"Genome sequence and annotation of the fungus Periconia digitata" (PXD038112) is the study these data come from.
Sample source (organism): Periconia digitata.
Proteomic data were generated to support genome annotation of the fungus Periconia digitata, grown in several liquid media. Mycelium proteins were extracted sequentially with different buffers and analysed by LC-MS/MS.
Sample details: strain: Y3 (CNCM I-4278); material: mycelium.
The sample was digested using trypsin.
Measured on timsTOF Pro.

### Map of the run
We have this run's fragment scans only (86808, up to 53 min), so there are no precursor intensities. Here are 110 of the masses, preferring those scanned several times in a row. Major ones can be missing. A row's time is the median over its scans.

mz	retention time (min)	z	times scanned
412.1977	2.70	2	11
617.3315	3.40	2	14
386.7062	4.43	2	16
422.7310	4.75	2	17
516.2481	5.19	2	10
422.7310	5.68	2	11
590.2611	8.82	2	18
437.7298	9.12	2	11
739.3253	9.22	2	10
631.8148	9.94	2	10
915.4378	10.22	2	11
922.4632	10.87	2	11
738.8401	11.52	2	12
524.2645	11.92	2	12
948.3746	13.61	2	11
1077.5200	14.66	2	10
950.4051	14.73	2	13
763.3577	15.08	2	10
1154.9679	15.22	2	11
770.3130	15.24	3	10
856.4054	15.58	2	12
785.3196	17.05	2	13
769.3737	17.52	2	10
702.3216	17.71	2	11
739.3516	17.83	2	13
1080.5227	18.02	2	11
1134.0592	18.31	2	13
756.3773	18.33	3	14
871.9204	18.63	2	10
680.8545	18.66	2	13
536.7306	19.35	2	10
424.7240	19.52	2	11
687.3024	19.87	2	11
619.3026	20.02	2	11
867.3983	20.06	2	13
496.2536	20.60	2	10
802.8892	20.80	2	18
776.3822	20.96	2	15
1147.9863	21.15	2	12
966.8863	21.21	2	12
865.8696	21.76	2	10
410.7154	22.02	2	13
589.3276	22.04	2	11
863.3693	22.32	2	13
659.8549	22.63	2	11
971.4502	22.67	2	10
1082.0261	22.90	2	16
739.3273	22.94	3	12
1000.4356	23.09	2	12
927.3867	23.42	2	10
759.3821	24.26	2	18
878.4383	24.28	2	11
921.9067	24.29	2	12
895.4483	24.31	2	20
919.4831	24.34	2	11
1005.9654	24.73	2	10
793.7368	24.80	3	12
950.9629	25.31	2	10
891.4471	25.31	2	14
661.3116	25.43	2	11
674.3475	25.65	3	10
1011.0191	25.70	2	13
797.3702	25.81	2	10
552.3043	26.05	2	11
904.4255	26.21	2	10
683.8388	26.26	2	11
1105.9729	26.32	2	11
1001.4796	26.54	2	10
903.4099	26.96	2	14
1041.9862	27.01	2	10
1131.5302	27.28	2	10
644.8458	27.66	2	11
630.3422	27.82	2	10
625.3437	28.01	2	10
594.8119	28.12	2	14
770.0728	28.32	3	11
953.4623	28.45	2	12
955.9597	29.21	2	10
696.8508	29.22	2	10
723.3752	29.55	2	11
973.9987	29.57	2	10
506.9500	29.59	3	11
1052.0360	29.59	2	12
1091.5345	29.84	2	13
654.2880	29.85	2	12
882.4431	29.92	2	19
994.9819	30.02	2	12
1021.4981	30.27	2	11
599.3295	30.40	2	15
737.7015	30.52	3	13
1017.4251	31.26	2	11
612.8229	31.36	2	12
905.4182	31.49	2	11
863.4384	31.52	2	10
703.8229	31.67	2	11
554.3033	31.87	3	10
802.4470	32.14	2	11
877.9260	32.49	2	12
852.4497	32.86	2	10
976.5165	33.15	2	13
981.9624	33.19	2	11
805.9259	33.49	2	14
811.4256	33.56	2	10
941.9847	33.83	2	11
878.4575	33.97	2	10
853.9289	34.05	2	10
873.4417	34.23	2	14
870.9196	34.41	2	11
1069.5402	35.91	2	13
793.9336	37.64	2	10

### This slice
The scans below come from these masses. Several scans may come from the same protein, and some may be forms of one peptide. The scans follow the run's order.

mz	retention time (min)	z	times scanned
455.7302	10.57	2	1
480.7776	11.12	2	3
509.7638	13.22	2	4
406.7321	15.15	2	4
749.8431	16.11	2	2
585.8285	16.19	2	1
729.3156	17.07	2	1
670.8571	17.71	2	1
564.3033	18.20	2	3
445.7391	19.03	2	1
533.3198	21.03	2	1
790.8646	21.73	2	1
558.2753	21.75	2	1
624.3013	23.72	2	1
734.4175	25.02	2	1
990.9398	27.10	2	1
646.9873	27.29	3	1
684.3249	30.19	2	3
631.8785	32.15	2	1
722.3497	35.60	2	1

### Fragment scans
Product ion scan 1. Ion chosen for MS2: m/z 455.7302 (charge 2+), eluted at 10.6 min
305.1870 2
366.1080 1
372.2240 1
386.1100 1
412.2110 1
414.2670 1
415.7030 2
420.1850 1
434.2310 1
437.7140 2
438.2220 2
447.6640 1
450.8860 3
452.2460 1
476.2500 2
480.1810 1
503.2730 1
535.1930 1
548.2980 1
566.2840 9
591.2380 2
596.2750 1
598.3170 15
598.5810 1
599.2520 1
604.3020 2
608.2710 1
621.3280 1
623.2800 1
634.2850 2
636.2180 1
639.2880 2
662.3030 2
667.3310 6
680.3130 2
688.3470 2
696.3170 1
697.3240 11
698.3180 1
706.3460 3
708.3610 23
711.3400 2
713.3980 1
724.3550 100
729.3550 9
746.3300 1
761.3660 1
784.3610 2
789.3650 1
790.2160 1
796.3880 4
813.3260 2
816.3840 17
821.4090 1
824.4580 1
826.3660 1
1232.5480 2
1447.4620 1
Fragment ions:
- 452.25: y4
- 566.28: y5
- 667.33: y6
- 724.36: y7
- 412.21: y8++
- 434.23: y4-H2O
- 706.35: y7-H2O
- 746.33: b8-H2O
- 420.19: int. GTNF
Matches:
1. SVGTNFGTK, probability 99%
Source protein: DUF1750-domain-containing protein (PDIGIT_LOCUS8257, A0A9W4XKE2)

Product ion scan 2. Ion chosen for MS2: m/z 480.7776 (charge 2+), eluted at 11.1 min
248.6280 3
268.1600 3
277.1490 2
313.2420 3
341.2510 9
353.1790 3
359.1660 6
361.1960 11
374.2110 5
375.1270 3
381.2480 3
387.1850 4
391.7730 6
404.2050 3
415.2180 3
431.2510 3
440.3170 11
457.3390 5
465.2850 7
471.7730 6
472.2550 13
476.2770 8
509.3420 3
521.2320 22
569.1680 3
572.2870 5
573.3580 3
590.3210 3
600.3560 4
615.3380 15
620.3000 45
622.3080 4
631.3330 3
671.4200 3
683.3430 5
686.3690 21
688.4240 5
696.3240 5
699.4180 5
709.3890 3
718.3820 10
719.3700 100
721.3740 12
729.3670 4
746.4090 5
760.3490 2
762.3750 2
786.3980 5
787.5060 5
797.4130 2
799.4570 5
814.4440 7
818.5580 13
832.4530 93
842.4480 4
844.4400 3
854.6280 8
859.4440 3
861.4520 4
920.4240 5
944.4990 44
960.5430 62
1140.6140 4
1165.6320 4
Fragment ions:
- 521.23: y4
- 620.30: y5
- 719.37: y6
- 832.45: y7
- 341.25: b3
- 440.32: b4
- 600.36: b5
- 699.42: b6
- 814.44: b7
- 797.41: b7-NH3
- 671.42: a6
- 471.77: precursor-H2O++
- 472.26: precursor-NH3++
- 960.54: precursor
- 375.13: int. C(cam)VD
Matches:
1. KLVVC(cam)VDK, probability 99%
Source protein: DUF1750-domain-containing protein (PDIGIT_LOCUS8257, A0A9W4XKE2)
Another precursor seems to contribute: ELQNSITR, 2+, precursor 480.75. Ions: y4 476.28, y5 590.32, y6 718.38, b7 786.40

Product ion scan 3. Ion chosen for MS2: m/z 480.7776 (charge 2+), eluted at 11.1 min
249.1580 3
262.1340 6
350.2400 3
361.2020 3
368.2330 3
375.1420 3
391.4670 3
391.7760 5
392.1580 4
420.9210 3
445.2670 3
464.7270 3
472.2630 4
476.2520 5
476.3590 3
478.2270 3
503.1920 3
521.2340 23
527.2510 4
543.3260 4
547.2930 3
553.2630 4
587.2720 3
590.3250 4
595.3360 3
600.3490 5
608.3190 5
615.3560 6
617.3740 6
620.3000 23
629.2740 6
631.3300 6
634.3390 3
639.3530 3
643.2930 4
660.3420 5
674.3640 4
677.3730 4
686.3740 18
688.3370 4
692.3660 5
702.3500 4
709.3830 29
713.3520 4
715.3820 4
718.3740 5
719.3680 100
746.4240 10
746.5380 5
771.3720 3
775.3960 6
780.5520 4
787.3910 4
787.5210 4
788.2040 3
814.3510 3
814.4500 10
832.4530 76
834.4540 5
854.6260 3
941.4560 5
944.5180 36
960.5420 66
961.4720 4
The same precursor as scan 2 and at about the same time. Recurring here: scan 2's b5, b7, y4, y5, y6 and y7.
Fragment ions:
- 262.13: y2
- 361.20: y3
- 521.23: y4
- 620.30: y5
- 719.37: y6
- 832.45: y7
- 600.35: b5
- 814.45: b7
- 702.35: y6-NH3
- 472.26: precursor-NH3++
- 960.54: precursor
Matches:
1. KLVVC(cam)VDK, probability 99%
Source protein: DUF1750-domain-containing protein (PDIGIT_LOCUS8257, A0A9W4XKE2)

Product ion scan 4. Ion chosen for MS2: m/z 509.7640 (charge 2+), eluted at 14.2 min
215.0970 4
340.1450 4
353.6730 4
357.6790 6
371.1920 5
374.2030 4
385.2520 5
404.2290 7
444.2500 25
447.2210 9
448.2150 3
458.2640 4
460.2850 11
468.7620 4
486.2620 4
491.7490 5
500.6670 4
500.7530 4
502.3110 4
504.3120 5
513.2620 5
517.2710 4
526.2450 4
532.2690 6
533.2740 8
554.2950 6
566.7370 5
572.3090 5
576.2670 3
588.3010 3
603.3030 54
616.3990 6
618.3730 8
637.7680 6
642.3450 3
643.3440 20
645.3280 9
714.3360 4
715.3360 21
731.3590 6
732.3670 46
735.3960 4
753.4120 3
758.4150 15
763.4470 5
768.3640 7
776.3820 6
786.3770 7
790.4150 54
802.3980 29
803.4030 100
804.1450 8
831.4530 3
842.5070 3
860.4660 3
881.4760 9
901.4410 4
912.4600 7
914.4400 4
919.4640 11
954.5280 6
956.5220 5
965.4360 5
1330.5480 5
Fragment ions:
- 444.25: y4
- 572.31: y5
- 643.34: y6
- 790.42: y7
- 919.46: y8
- 447.22: b4
- 554.30: y5-H2O
- 901.44: y8-H2O
- 500.75: precursor-H2O++
Matches:
1. VEFAQPTAR, probability 99%
Source protein: DUF1750-domain-containing protein (PDIGIT_LOCUS8257, A0A9W4XKE2)
Another precursor seems to contribute: DVAQAELDR, 2+, precursor 508.75. Ions: y4 532.27, y5 603.30, y6 731.36, y7 802.40

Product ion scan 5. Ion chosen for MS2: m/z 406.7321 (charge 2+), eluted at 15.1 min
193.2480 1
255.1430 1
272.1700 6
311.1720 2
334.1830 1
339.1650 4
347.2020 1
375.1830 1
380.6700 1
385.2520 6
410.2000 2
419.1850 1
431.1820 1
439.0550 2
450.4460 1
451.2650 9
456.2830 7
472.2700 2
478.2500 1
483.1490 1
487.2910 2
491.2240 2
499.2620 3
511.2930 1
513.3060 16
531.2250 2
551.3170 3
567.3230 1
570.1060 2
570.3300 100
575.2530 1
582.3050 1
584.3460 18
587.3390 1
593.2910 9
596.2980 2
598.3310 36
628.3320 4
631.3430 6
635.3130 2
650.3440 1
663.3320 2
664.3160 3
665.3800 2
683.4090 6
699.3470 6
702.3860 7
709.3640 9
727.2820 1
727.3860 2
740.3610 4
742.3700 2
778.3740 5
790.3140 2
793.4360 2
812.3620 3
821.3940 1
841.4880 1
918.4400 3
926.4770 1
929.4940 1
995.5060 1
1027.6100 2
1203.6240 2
Fragment ions:
- 272.17: y2
- 385.25: y3
- 456.28: y4
- 513.31: y5
- 570.33: y6
- 683.41: y7
- 255.14: y2-NH3
- 339.17: b4-H2O
- 410.20: b5-H2O
Matches:
1. ELGGAIPR, probability 99%
Source protein: Mitochondrial carrier protein (PDIGIT_LOCUS8910, A0A9W4XL00)

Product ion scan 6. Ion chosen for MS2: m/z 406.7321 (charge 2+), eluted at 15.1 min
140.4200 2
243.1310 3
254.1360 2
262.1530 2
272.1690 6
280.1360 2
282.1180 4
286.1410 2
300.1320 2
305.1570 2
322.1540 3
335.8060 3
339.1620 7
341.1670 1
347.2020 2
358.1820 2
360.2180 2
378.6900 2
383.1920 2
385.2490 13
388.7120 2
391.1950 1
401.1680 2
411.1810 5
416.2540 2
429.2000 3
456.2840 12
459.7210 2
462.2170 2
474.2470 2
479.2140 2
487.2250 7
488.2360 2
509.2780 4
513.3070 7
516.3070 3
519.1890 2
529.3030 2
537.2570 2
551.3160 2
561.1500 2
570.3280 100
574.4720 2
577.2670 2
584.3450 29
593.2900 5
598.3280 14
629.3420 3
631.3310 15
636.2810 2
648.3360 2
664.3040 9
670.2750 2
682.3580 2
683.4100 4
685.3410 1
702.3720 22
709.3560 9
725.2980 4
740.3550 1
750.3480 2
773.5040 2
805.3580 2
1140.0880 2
The same precursor as scan 5 and at about the same time. The peaks in common include scan 5's y2, y3, y4, y5, y6 and y7.
Fragment ions:
- 272.17: y2
- 385.25: y3
- 456.28: y4
- 513.31: y5
- 570.33: y6
- 683.41: y7
- 243.13: b2
- 339.16: b4-H2O
Matches:
1. ELGGAIPR, probability 99%
Source protein: Mitochondrial carrier protein (PDIGIT_LOCUS8910, A0A9W4XL00)

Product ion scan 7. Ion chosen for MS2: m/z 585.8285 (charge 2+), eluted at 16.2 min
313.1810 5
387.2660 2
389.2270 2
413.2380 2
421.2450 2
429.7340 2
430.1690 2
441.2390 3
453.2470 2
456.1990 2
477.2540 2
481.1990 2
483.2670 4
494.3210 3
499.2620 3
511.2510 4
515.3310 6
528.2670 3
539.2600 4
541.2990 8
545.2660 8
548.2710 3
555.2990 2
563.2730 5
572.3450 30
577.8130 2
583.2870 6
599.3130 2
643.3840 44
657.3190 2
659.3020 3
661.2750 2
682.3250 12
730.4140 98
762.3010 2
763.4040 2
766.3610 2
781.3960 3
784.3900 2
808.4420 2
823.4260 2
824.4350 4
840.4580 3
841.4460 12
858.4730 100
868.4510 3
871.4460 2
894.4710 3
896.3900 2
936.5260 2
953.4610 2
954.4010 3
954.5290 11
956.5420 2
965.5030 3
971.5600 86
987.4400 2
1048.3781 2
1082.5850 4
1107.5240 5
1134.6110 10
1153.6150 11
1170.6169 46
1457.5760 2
Fragment ions:
- 387.27: y3
- 515.33: y4
- 572.35: y5
- 643.38: y6
- 730.41: y7
- 858.47: y8
- 429.73: y8++
- 971.56: y9
- 313.18: b3
- 441.24: b4
- 528.27: b5
- 599.31: b6
- 784.39: b8
- 840.46: y8-H2O
- 841.45: y8-NH3
- 954.53: y9-NH3
- 1082.59: y10-NH3
- 541.30: y10-H2O++
- 511.25: b5-NH3
Matches:
1. AQLQSAGQLVR, probability 99%
Source protein: DUF1750-domain-containing protein (PDIGIT_LOCUS8257, A0A9W4XKE2)

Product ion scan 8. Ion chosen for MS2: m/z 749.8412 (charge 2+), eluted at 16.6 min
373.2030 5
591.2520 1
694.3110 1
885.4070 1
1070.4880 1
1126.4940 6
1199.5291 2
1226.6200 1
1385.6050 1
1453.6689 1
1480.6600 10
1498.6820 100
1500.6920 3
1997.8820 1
Fragment ions:
- 373.20: y3
- 885.41: y7
- 1070.49: y9
- 1199.53: y10
- 1385.61: y11
- 1126.49: b9
- 1498.68: precursor
Matches:
1. LWEANHPYDPEK, probability 90%
Source protein: DUF1750-domain-containing protein (PDIGIT_LOCUS8257, A0A9W4XKE2)

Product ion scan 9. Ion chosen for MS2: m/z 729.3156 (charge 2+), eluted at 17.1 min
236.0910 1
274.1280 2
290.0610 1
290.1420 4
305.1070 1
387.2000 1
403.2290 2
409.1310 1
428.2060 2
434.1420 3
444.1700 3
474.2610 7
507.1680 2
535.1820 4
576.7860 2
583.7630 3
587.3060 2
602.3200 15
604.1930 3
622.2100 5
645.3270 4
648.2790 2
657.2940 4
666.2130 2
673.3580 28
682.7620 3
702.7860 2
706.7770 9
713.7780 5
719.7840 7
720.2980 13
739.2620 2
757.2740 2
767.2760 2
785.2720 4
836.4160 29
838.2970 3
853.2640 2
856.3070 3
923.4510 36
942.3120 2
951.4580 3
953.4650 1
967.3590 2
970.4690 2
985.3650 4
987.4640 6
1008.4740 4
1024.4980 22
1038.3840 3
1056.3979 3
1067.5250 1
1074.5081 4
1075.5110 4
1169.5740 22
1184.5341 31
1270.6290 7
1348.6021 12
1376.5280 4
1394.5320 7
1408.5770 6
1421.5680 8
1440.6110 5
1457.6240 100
Fragment ions:
- 290.14: y2
- 403.23: y3
- 474.26: y4
- 602.32: y5
- 673.36: y6
- 836.42: y7
- 923.45: y8
- 1024.50: y9
- 1184.53: y10
- 657.29: y11++
- 434.14: b4
- 535.18: b5
- 622.21: b6
- 785.27: b7
- 856.31: b8
- 583.76: y10-H2O++
- 648.28: y11-H2O++
- 604.19: b6-H2O
- 767.28: b7-H2O
- 838.30: b8-H2O
- 967.36: b9-NH3
- 1038.38: b10-NH3
- 757.27: a7
- 720.30: precursor-H2O++
- 1457.62: precursor
Matches:
1. SGEC(cam)TSYAQALDR, probability 99%
Source protein: Uncharacterized protein (PDIGIT_LOCUS14112, A0A9W4XWI7)

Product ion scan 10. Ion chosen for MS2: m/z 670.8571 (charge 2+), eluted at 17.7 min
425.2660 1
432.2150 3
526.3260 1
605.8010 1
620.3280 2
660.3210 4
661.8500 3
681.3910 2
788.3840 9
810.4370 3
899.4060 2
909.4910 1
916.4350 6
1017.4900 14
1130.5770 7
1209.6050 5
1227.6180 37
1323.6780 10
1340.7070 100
Fragment ions:
- 432.22: y3
- 660.32: y5
- 788.38: y6
- 916.44: y7
- 1017.49: y8
- 1130.58: y9
- 1227.62: y10
- 425.27: b4
- 681.39: b6
- 810.44: b7
- 909.49: b8
- 899.41: y7-NH3
- 1209.61: y10-H2O
- 605.80: y10-NH3++
- 661.85: precursor-H2O++
- 1340.71: precursor
Matches:
1. LPLTQQEVEQR, probability 99%
Source protein: Uncharacterized protein (PDIGIT_LOCUS14472, A0A9W4UUN9)

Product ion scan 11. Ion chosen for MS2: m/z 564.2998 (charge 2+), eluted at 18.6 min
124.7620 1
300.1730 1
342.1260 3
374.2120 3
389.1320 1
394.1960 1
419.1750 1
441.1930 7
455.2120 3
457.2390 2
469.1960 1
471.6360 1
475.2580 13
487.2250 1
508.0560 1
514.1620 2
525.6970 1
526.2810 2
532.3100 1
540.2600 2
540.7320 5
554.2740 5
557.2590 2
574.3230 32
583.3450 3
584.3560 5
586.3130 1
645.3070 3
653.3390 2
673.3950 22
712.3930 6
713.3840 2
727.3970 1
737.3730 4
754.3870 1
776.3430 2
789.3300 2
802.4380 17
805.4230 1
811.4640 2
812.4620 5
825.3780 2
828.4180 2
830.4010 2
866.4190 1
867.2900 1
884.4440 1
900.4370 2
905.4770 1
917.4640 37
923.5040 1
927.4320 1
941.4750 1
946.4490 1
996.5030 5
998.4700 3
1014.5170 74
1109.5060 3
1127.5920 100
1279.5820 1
Fragment ions:
- 374.21: y4
- 475.26: y5
- 574.32: y6
- 673.40: y7
- 802.44: y8
- 917.46: y9
- 1014.52: y10
- 455.21: b4
- 554.27: b5
- 653.34: b6
- 754.39: b7
- 900.44: y9-NH3
- 996.50: y10-H2O
- 526.28: a5
- 1127.59: precursor
- 342.13: int. PDE
- 441.19: int. PDEV
- 540.26: int. PDEVV
Matches:
1. LPDEVVTAGAR, probability 99%
Source protein: Uncharacterized protein (PDIGIT_LOCUS14112, A0A9W4XWI7)

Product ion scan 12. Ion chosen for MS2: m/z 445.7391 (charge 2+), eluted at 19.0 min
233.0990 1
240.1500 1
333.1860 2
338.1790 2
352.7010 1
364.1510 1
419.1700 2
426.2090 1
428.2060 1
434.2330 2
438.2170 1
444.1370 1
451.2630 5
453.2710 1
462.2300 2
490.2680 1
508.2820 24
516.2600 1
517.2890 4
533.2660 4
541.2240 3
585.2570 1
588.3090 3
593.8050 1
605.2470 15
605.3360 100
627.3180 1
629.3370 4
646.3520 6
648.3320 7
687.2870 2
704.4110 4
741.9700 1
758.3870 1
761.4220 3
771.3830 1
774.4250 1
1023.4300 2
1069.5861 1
Fragment ions:
- 338.18: y2
- 451.26: y3
- 508.28: y4
- 605.34: y5
- 704.41: y6
- 352.70: y6++
- 761.42: y7
- 434.23: y3-NH3
- 588.31: y5-NH3
Matches:
1. EGVPGLYR, probability 99%
Source protein: Mitochondrial carrier protein (PDIGIT_LOCUS8910, A0A9W4XL00)

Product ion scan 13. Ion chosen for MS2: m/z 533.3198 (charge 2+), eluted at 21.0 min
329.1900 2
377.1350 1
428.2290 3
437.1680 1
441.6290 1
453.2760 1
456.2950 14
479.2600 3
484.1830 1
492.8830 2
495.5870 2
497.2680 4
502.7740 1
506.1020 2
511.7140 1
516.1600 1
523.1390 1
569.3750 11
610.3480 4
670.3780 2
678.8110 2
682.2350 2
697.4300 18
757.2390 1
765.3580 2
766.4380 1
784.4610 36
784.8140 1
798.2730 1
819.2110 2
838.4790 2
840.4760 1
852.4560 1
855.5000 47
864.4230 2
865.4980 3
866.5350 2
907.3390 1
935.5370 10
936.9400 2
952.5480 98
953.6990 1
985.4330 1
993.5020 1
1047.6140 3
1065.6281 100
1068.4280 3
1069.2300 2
Fragment ions:
- 456.30: y4
- 569.38: y5
- 697.43: y6
- 784.46: y7
- 855.50: y8
- 952.55: y9
- 497.27: b5
- 610.35: b6
- 838.48: y8-NH3
- 935.54: y9-NH3
- 479.26: b5-H2O
- 1065.63: precursor
Matches:
1. IPASQIPIAR, probability 99%
Source protein: DUF1750-domain-containing protein (PDIGIT_LOCUS8257, A0A9W4XKE2)

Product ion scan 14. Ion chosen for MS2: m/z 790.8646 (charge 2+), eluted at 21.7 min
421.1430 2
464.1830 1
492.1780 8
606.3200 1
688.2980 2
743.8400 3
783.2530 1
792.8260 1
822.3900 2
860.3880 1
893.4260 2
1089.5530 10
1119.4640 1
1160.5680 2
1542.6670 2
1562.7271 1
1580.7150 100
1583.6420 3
Fragment ions:
- 606.32: y6
- 822.39: y8
- 893.43: y9
- 1089.55: y11
- 1160.57: y12
- 421.14: b4
- 492.18: b5
- 688.30: b7
- 860.39: b9
- 1119.46: b12
- 464.18: a5
- 1580.72: precursor
Matches:
1. (pyro)-QHDGAPVATDGSPFAK, probability 90%
Source protein: Mitochondrial carrier protein (PDIGIT_LOCUS8910, A0A9W4XL00)

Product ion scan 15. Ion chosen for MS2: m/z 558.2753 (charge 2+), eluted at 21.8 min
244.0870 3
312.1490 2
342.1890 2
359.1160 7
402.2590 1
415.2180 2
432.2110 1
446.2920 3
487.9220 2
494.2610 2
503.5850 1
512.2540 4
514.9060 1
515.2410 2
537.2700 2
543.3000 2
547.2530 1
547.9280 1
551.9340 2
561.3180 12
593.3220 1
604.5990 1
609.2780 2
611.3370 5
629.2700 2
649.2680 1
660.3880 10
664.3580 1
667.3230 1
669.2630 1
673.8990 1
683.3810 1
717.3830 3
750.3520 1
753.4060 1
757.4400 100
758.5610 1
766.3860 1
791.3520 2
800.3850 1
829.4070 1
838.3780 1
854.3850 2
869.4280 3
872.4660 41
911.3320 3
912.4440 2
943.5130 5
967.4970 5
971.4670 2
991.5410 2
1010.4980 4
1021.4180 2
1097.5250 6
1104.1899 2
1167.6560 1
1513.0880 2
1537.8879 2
Fragment ions:
- 446.29: y4
- 561.32: y5
- 660.39: y6
- 757.44: y7
- 872.47: y8
- 943.51: y9
- 244.09: b3
- 359.12: b4
- 543.30: y5-H2O
- 415.22: int. VDTV
- 611.34: int. PVDTVV
Matches:
1. DGADPVDTVVK, probability 99%
Source protein: DUF1750-domain-containing protein (PDIGIT_LOCUS8257, A0A9W4XKE2)

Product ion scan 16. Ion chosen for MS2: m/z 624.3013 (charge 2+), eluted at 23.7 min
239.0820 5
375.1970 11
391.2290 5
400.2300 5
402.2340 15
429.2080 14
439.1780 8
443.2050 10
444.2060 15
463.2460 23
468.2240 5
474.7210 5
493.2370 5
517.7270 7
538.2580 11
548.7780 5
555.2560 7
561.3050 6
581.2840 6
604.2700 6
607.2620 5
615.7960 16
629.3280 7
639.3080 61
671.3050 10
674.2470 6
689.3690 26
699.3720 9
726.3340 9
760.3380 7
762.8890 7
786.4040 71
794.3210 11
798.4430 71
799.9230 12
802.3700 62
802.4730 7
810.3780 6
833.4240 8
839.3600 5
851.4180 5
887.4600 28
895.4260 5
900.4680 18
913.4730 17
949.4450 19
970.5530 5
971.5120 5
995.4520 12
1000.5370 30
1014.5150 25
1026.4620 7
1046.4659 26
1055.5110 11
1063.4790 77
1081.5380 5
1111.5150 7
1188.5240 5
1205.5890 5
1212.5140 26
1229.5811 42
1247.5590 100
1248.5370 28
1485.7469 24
Fragment ions:
- 375.20: y4
- 538.26: y5
- 639.31: y6
- 802.37: y7
- 949.45: y8
- 1063.48: y9
- 429.21: b4-NH3
- 1026.46: b9-H2O
- 615.80: precursor-NH3++
Matches:
1. AINFYTYGNGK, probability 99%
Source protein: Mitochondrial carrier protein (PDIGIT_LOCUS8910, A0A9W4XL00)

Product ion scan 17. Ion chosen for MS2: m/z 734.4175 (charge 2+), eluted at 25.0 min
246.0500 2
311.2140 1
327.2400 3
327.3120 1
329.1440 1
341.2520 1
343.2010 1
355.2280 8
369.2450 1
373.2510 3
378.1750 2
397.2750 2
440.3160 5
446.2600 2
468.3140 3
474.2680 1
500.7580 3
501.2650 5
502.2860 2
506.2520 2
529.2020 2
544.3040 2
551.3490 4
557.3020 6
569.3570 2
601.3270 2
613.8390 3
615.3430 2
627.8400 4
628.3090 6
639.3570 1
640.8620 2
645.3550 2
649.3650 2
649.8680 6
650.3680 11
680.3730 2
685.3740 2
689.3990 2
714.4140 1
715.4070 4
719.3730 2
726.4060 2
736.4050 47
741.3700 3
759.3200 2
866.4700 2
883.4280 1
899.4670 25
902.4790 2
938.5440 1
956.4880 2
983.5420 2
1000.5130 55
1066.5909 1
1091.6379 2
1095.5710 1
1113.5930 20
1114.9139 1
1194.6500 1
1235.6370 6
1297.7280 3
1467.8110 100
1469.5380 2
Fragment ions:
- 373.25: y3
- 502.29: y4
- 639.36: y5
- 736.41: y6
- 899.47: y7
- 1000.51: y8
- 500.76: y8++
- 1113.59: y9
- 557.30: y9++
- 613.84: y10++
- 1297.73: y11
- 649.37: y11++
- 355.23: b4
- 468.31: b5
- 569.36: b6
- 1095.57: b10
- 1194.65: b11
- 719.37: y6-NH3
- 640.86: y11-NH3++
- 551.35: b6-H2O
- 714.41: b7-H2O
- 440.32: a5
- 1467.81: precursor
- 369.25: int. AALI
Matches:
1. VAALITYPHEVVR, probability 99%
Source protein: Mitochondrial carrier protein (PDIGIT_LOCUS8910, A0A9W4XL00)

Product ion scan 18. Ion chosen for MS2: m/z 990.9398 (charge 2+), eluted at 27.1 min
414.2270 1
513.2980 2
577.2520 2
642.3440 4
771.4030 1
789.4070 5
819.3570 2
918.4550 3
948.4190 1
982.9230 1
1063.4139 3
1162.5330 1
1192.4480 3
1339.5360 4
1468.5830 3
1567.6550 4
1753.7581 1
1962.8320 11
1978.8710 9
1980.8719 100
Fragment ions:
- 577.25: y5
- 819.36: y7
- 948.42: y8
- 1063.41: y9
- 1192.45: y10
- 1339.54: y11
- 1468.58: y12
- 1567.66: y13
- 414.23: b5
- 513.30: b6
- 642.34: b7
- 789.41: b8
- 918.46: b9
- 1162.53: b11
- 771.40: b8-H2O
- 1980.87: precursor
Matches:
1. AGTALVEFEDENQTEDGR, probability 90%
Source protein: Uncharacterized protein (PDIGIT_LOCUS14472, A0A9W4UUN9)

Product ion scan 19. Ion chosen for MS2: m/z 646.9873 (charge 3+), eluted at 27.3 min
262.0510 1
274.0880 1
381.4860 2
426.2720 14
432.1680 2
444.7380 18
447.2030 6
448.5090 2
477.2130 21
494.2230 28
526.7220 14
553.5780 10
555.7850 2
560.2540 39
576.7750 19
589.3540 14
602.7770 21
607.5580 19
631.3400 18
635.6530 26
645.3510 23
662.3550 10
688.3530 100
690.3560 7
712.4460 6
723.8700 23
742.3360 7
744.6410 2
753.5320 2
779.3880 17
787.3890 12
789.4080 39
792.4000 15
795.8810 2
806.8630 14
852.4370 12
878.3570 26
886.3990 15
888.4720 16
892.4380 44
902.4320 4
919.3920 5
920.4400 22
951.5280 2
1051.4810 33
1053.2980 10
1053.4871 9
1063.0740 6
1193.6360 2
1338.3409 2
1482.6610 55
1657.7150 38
Fragment ions:
- 631.34: y5
- 688.35: y6
- 789.41: y7
- 888.47: y8
- 444.74: y8++
- 494.22: b4
- 690.36: b6
- 920.44: b8
- 1051.48: b9
- 477.21: b4-NH3
- 902.43: b8-H2O
- 662.36: a6
Matches:
1. QVEHPVTEMVTGEDLVR, probability 90%
Source protein: Uncharacterized protein (PDIGIT_LOCUS14472, A0A9W4UUN9)

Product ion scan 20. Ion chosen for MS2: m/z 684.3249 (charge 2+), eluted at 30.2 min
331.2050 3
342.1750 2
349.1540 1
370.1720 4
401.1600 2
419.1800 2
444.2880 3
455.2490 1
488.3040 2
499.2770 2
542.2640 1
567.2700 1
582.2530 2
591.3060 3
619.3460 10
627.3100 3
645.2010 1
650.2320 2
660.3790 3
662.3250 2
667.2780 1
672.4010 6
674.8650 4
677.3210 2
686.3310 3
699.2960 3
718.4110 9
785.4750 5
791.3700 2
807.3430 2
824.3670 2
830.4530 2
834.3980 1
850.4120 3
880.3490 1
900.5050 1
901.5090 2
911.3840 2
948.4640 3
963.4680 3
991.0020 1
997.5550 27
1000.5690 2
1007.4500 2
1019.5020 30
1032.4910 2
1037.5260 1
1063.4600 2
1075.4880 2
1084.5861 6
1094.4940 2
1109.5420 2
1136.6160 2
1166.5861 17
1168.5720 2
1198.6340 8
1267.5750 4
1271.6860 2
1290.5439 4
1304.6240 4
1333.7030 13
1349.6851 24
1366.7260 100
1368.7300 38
Fragment ions:
- 488.30: y4
- 619.35: y5
- 718.41: y6
- 1019.50: y9
- 1166.59: y10
- 627.31: y11++
- 349.15: b3
- 650.23: b6
- 880.35: b8
- 1075.49: b10-NH3
Matches:
1. NSFGDEVMLVEK, probability 99%
Source protein: Uncharacterized protein (PDIGIT_LOCUS14472, A0A9W4UUN9)

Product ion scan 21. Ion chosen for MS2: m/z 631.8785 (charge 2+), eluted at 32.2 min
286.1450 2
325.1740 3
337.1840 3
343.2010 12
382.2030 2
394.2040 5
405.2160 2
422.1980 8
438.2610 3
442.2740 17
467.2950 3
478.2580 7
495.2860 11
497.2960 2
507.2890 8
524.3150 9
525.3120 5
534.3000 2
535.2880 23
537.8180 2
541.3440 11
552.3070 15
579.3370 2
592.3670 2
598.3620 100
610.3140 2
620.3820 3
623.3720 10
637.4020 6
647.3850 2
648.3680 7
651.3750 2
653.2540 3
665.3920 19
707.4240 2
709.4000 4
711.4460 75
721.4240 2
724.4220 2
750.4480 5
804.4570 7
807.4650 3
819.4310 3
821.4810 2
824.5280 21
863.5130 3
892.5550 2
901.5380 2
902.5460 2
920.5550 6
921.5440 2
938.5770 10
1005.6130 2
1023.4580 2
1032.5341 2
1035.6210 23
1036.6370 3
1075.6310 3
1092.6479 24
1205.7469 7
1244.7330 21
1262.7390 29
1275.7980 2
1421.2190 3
Fragment ions:
- 343.20: y3
- 442.27: y4
- 541.34: y5
- 598.36: y6
- 711.45: y7
- 824.53: y8
- 938.58: y9
- 1035.62: y10
- 1092.65: y11
- 552.31: b6
- 665.39: b7
- 821.48: b9
- 920.56: b10
- 524.32: y5-NH3
- 921.54: y9-NH3
- 1075.63: y11-NH3
- 422.20: b5-NH3
- 534.30: b6-H2O
- 535.29: b6-NH3
- 647.39: b7-H2O
- 648.37: b7-NH3
- 804.46: b9-NH3
- 902.55: b10-H2O
- 637.40: a7
- 892.56: a10
- 623.37: precursor-NH3++
- 382.20: int. LGPN
- 495.29: int. PNLIG
Matches:
1. GLGPNLIGVVPAR, probability 99%
Source protein: Mitochondrial carrier protein (PDIGIT_LOCUS8910, A0A9W4XL00)

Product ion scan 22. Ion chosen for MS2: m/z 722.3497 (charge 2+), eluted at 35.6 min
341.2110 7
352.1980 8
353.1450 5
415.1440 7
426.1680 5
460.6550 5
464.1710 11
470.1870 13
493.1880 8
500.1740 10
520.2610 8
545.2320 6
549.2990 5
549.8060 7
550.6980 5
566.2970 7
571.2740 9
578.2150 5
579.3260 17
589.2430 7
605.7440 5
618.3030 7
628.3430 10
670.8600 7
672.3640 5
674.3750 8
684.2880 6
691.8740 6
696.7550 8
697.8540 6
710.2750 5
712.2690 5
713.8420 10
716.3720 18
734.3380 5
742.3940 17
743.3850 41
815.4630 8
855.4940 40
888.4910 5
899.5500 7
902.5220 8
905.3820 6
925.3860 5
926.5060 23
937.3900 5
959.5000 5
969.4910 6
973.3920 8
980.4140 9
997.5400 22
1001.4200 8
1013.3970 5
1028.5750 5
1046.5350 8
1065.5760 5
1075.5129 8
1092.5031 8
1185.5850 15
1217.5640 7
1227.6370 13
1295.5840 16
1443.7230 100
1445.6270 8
Fragment ions:
- 352.20: y3
- 579.33: y6
- 742.39: y7
- 926.51: y9
- 997.54: y10
- 1185.59: y12
- 1092.50: b11
- 500.17: b5-H2O
- 713.84: precursor-NH3++
Matches:
1. EEGMAALYGGLVPH, probability 75%
Source protein: Mitochondrial carrier protein (PDIGIT_LOCUS8910, A0A9W4XL00), if the peptide is right

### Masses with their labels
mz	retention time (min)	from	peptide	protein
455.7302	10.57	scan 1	SVGTNFGTK	DUF1750-domain-containing protein (A0A9W4XKE2)
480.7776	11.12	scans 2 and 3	KLVVC(cam)VDK	DUF1750-domain-containing protein (A0A9W4XKE2)
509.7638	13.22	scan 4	VEFAQPTAR	DUF1750-domain-containing protein (A0A9W4XKE2)
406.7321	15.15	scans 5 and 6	ELGGAIPR	Mitochondrial carrier protein (A0A9W4XL00)
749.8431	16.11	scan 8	LWEANHPYDPEK	DUF1750-domain-containing protein (A0A9W4XKE2)
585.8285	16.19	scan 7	AQLQSAGQLVR	DUF1750-domain-containing protein (A0A9W4XKE2)
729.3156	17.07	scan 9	SGEC(cam)TSYAQALDR	Uncharacterized protein (A0A9W4XWI7)
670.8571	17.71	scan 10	LPLTQQEVEQR	Uncharacterized protein (A0A9W4UUN9)
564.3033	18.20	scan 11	LPDEVVTAGAR	Uncharacterized protein (A0A9W4XWI7)
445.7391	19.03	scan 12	EGVPGLYR	Mitochondrial carrier protein (A0A9W4XL00)
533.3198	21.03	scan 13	IPASQIPIAR	DUF1750-domain-containing protein (A0A9W4XKE2)
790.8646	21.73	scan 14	(pyro)-QHDGAPVATDGSPFAK	Mitochondrial carrier protein (A0A9W4XL00)
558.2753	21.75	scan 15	DGADPVDTVVK	DUF1750-domain-containing protein (A0A9W4XKE2)
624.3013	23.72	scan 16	AINFYTYGNGK	Mitochondrial carrier protein (A0A9W4XL00)
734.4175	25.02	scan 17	VAALITYPHEVVR	Mitochondrial carrier protein (A0A9W4XL00)
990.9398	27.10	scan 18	AGTALVEFEDENQTEDGR	Uncharacterized protein (A0A9W4UUN9)
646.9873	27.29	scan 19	QVEHPVTEMVTGEDLVR	Uncharacterized protein (A0A9W4UUN9)
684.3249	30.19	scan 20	NSFGDEVMLVEK	Uncharacterized protein (A0A9W4UUN9)
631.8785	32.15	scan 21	GLGPNLIGVVPAR	Mitochondrial carrier protein (A0A9W4XL00)
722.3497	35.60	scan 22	EEGMAALYGGLVPH (uncertain)	Mitochondrial carrier protein (A0A9W4XL00), if the peptide is right

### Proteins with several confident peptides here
- Scans 1, 2, 3, 4, 7, 8, 13 and 15: 7 peptides of DUF1750-domain-containing protein (PDIGIT_LOCUS8257, A0A9W4XKE2). These scans cover residues 163-172, 182-192, 206-214, 407-429 and 434-450 of its 675 residues.
- Scans 5, 6, 12, 14, 16, 17 and 21: 6 peptides of Mitochondrial carrier protein (PDIGIT_LOCUS8910, A0A9W4XL00). These scans cover residues 29-36, 38-53, 138-161, 232-239 and 301-313 of its 382 residues. Scan 22 may belong here too.
- Scans 9 and 11: 2 peptides of Uncharacterized protein (PDIGIT_LOCUS14112, A0A9W4XWI7). These scans cover residues 64-76 and 111-121 of its 137 residues.
- Scans 10, 18, 19 and 20: 4 peptides of Uncharacterized protein (PDIGIT_LOCUS14472, A0A9W4UUN9). These scans cover residues 219-230, 324-340, 351-361 and 700-717 of its 717 residues.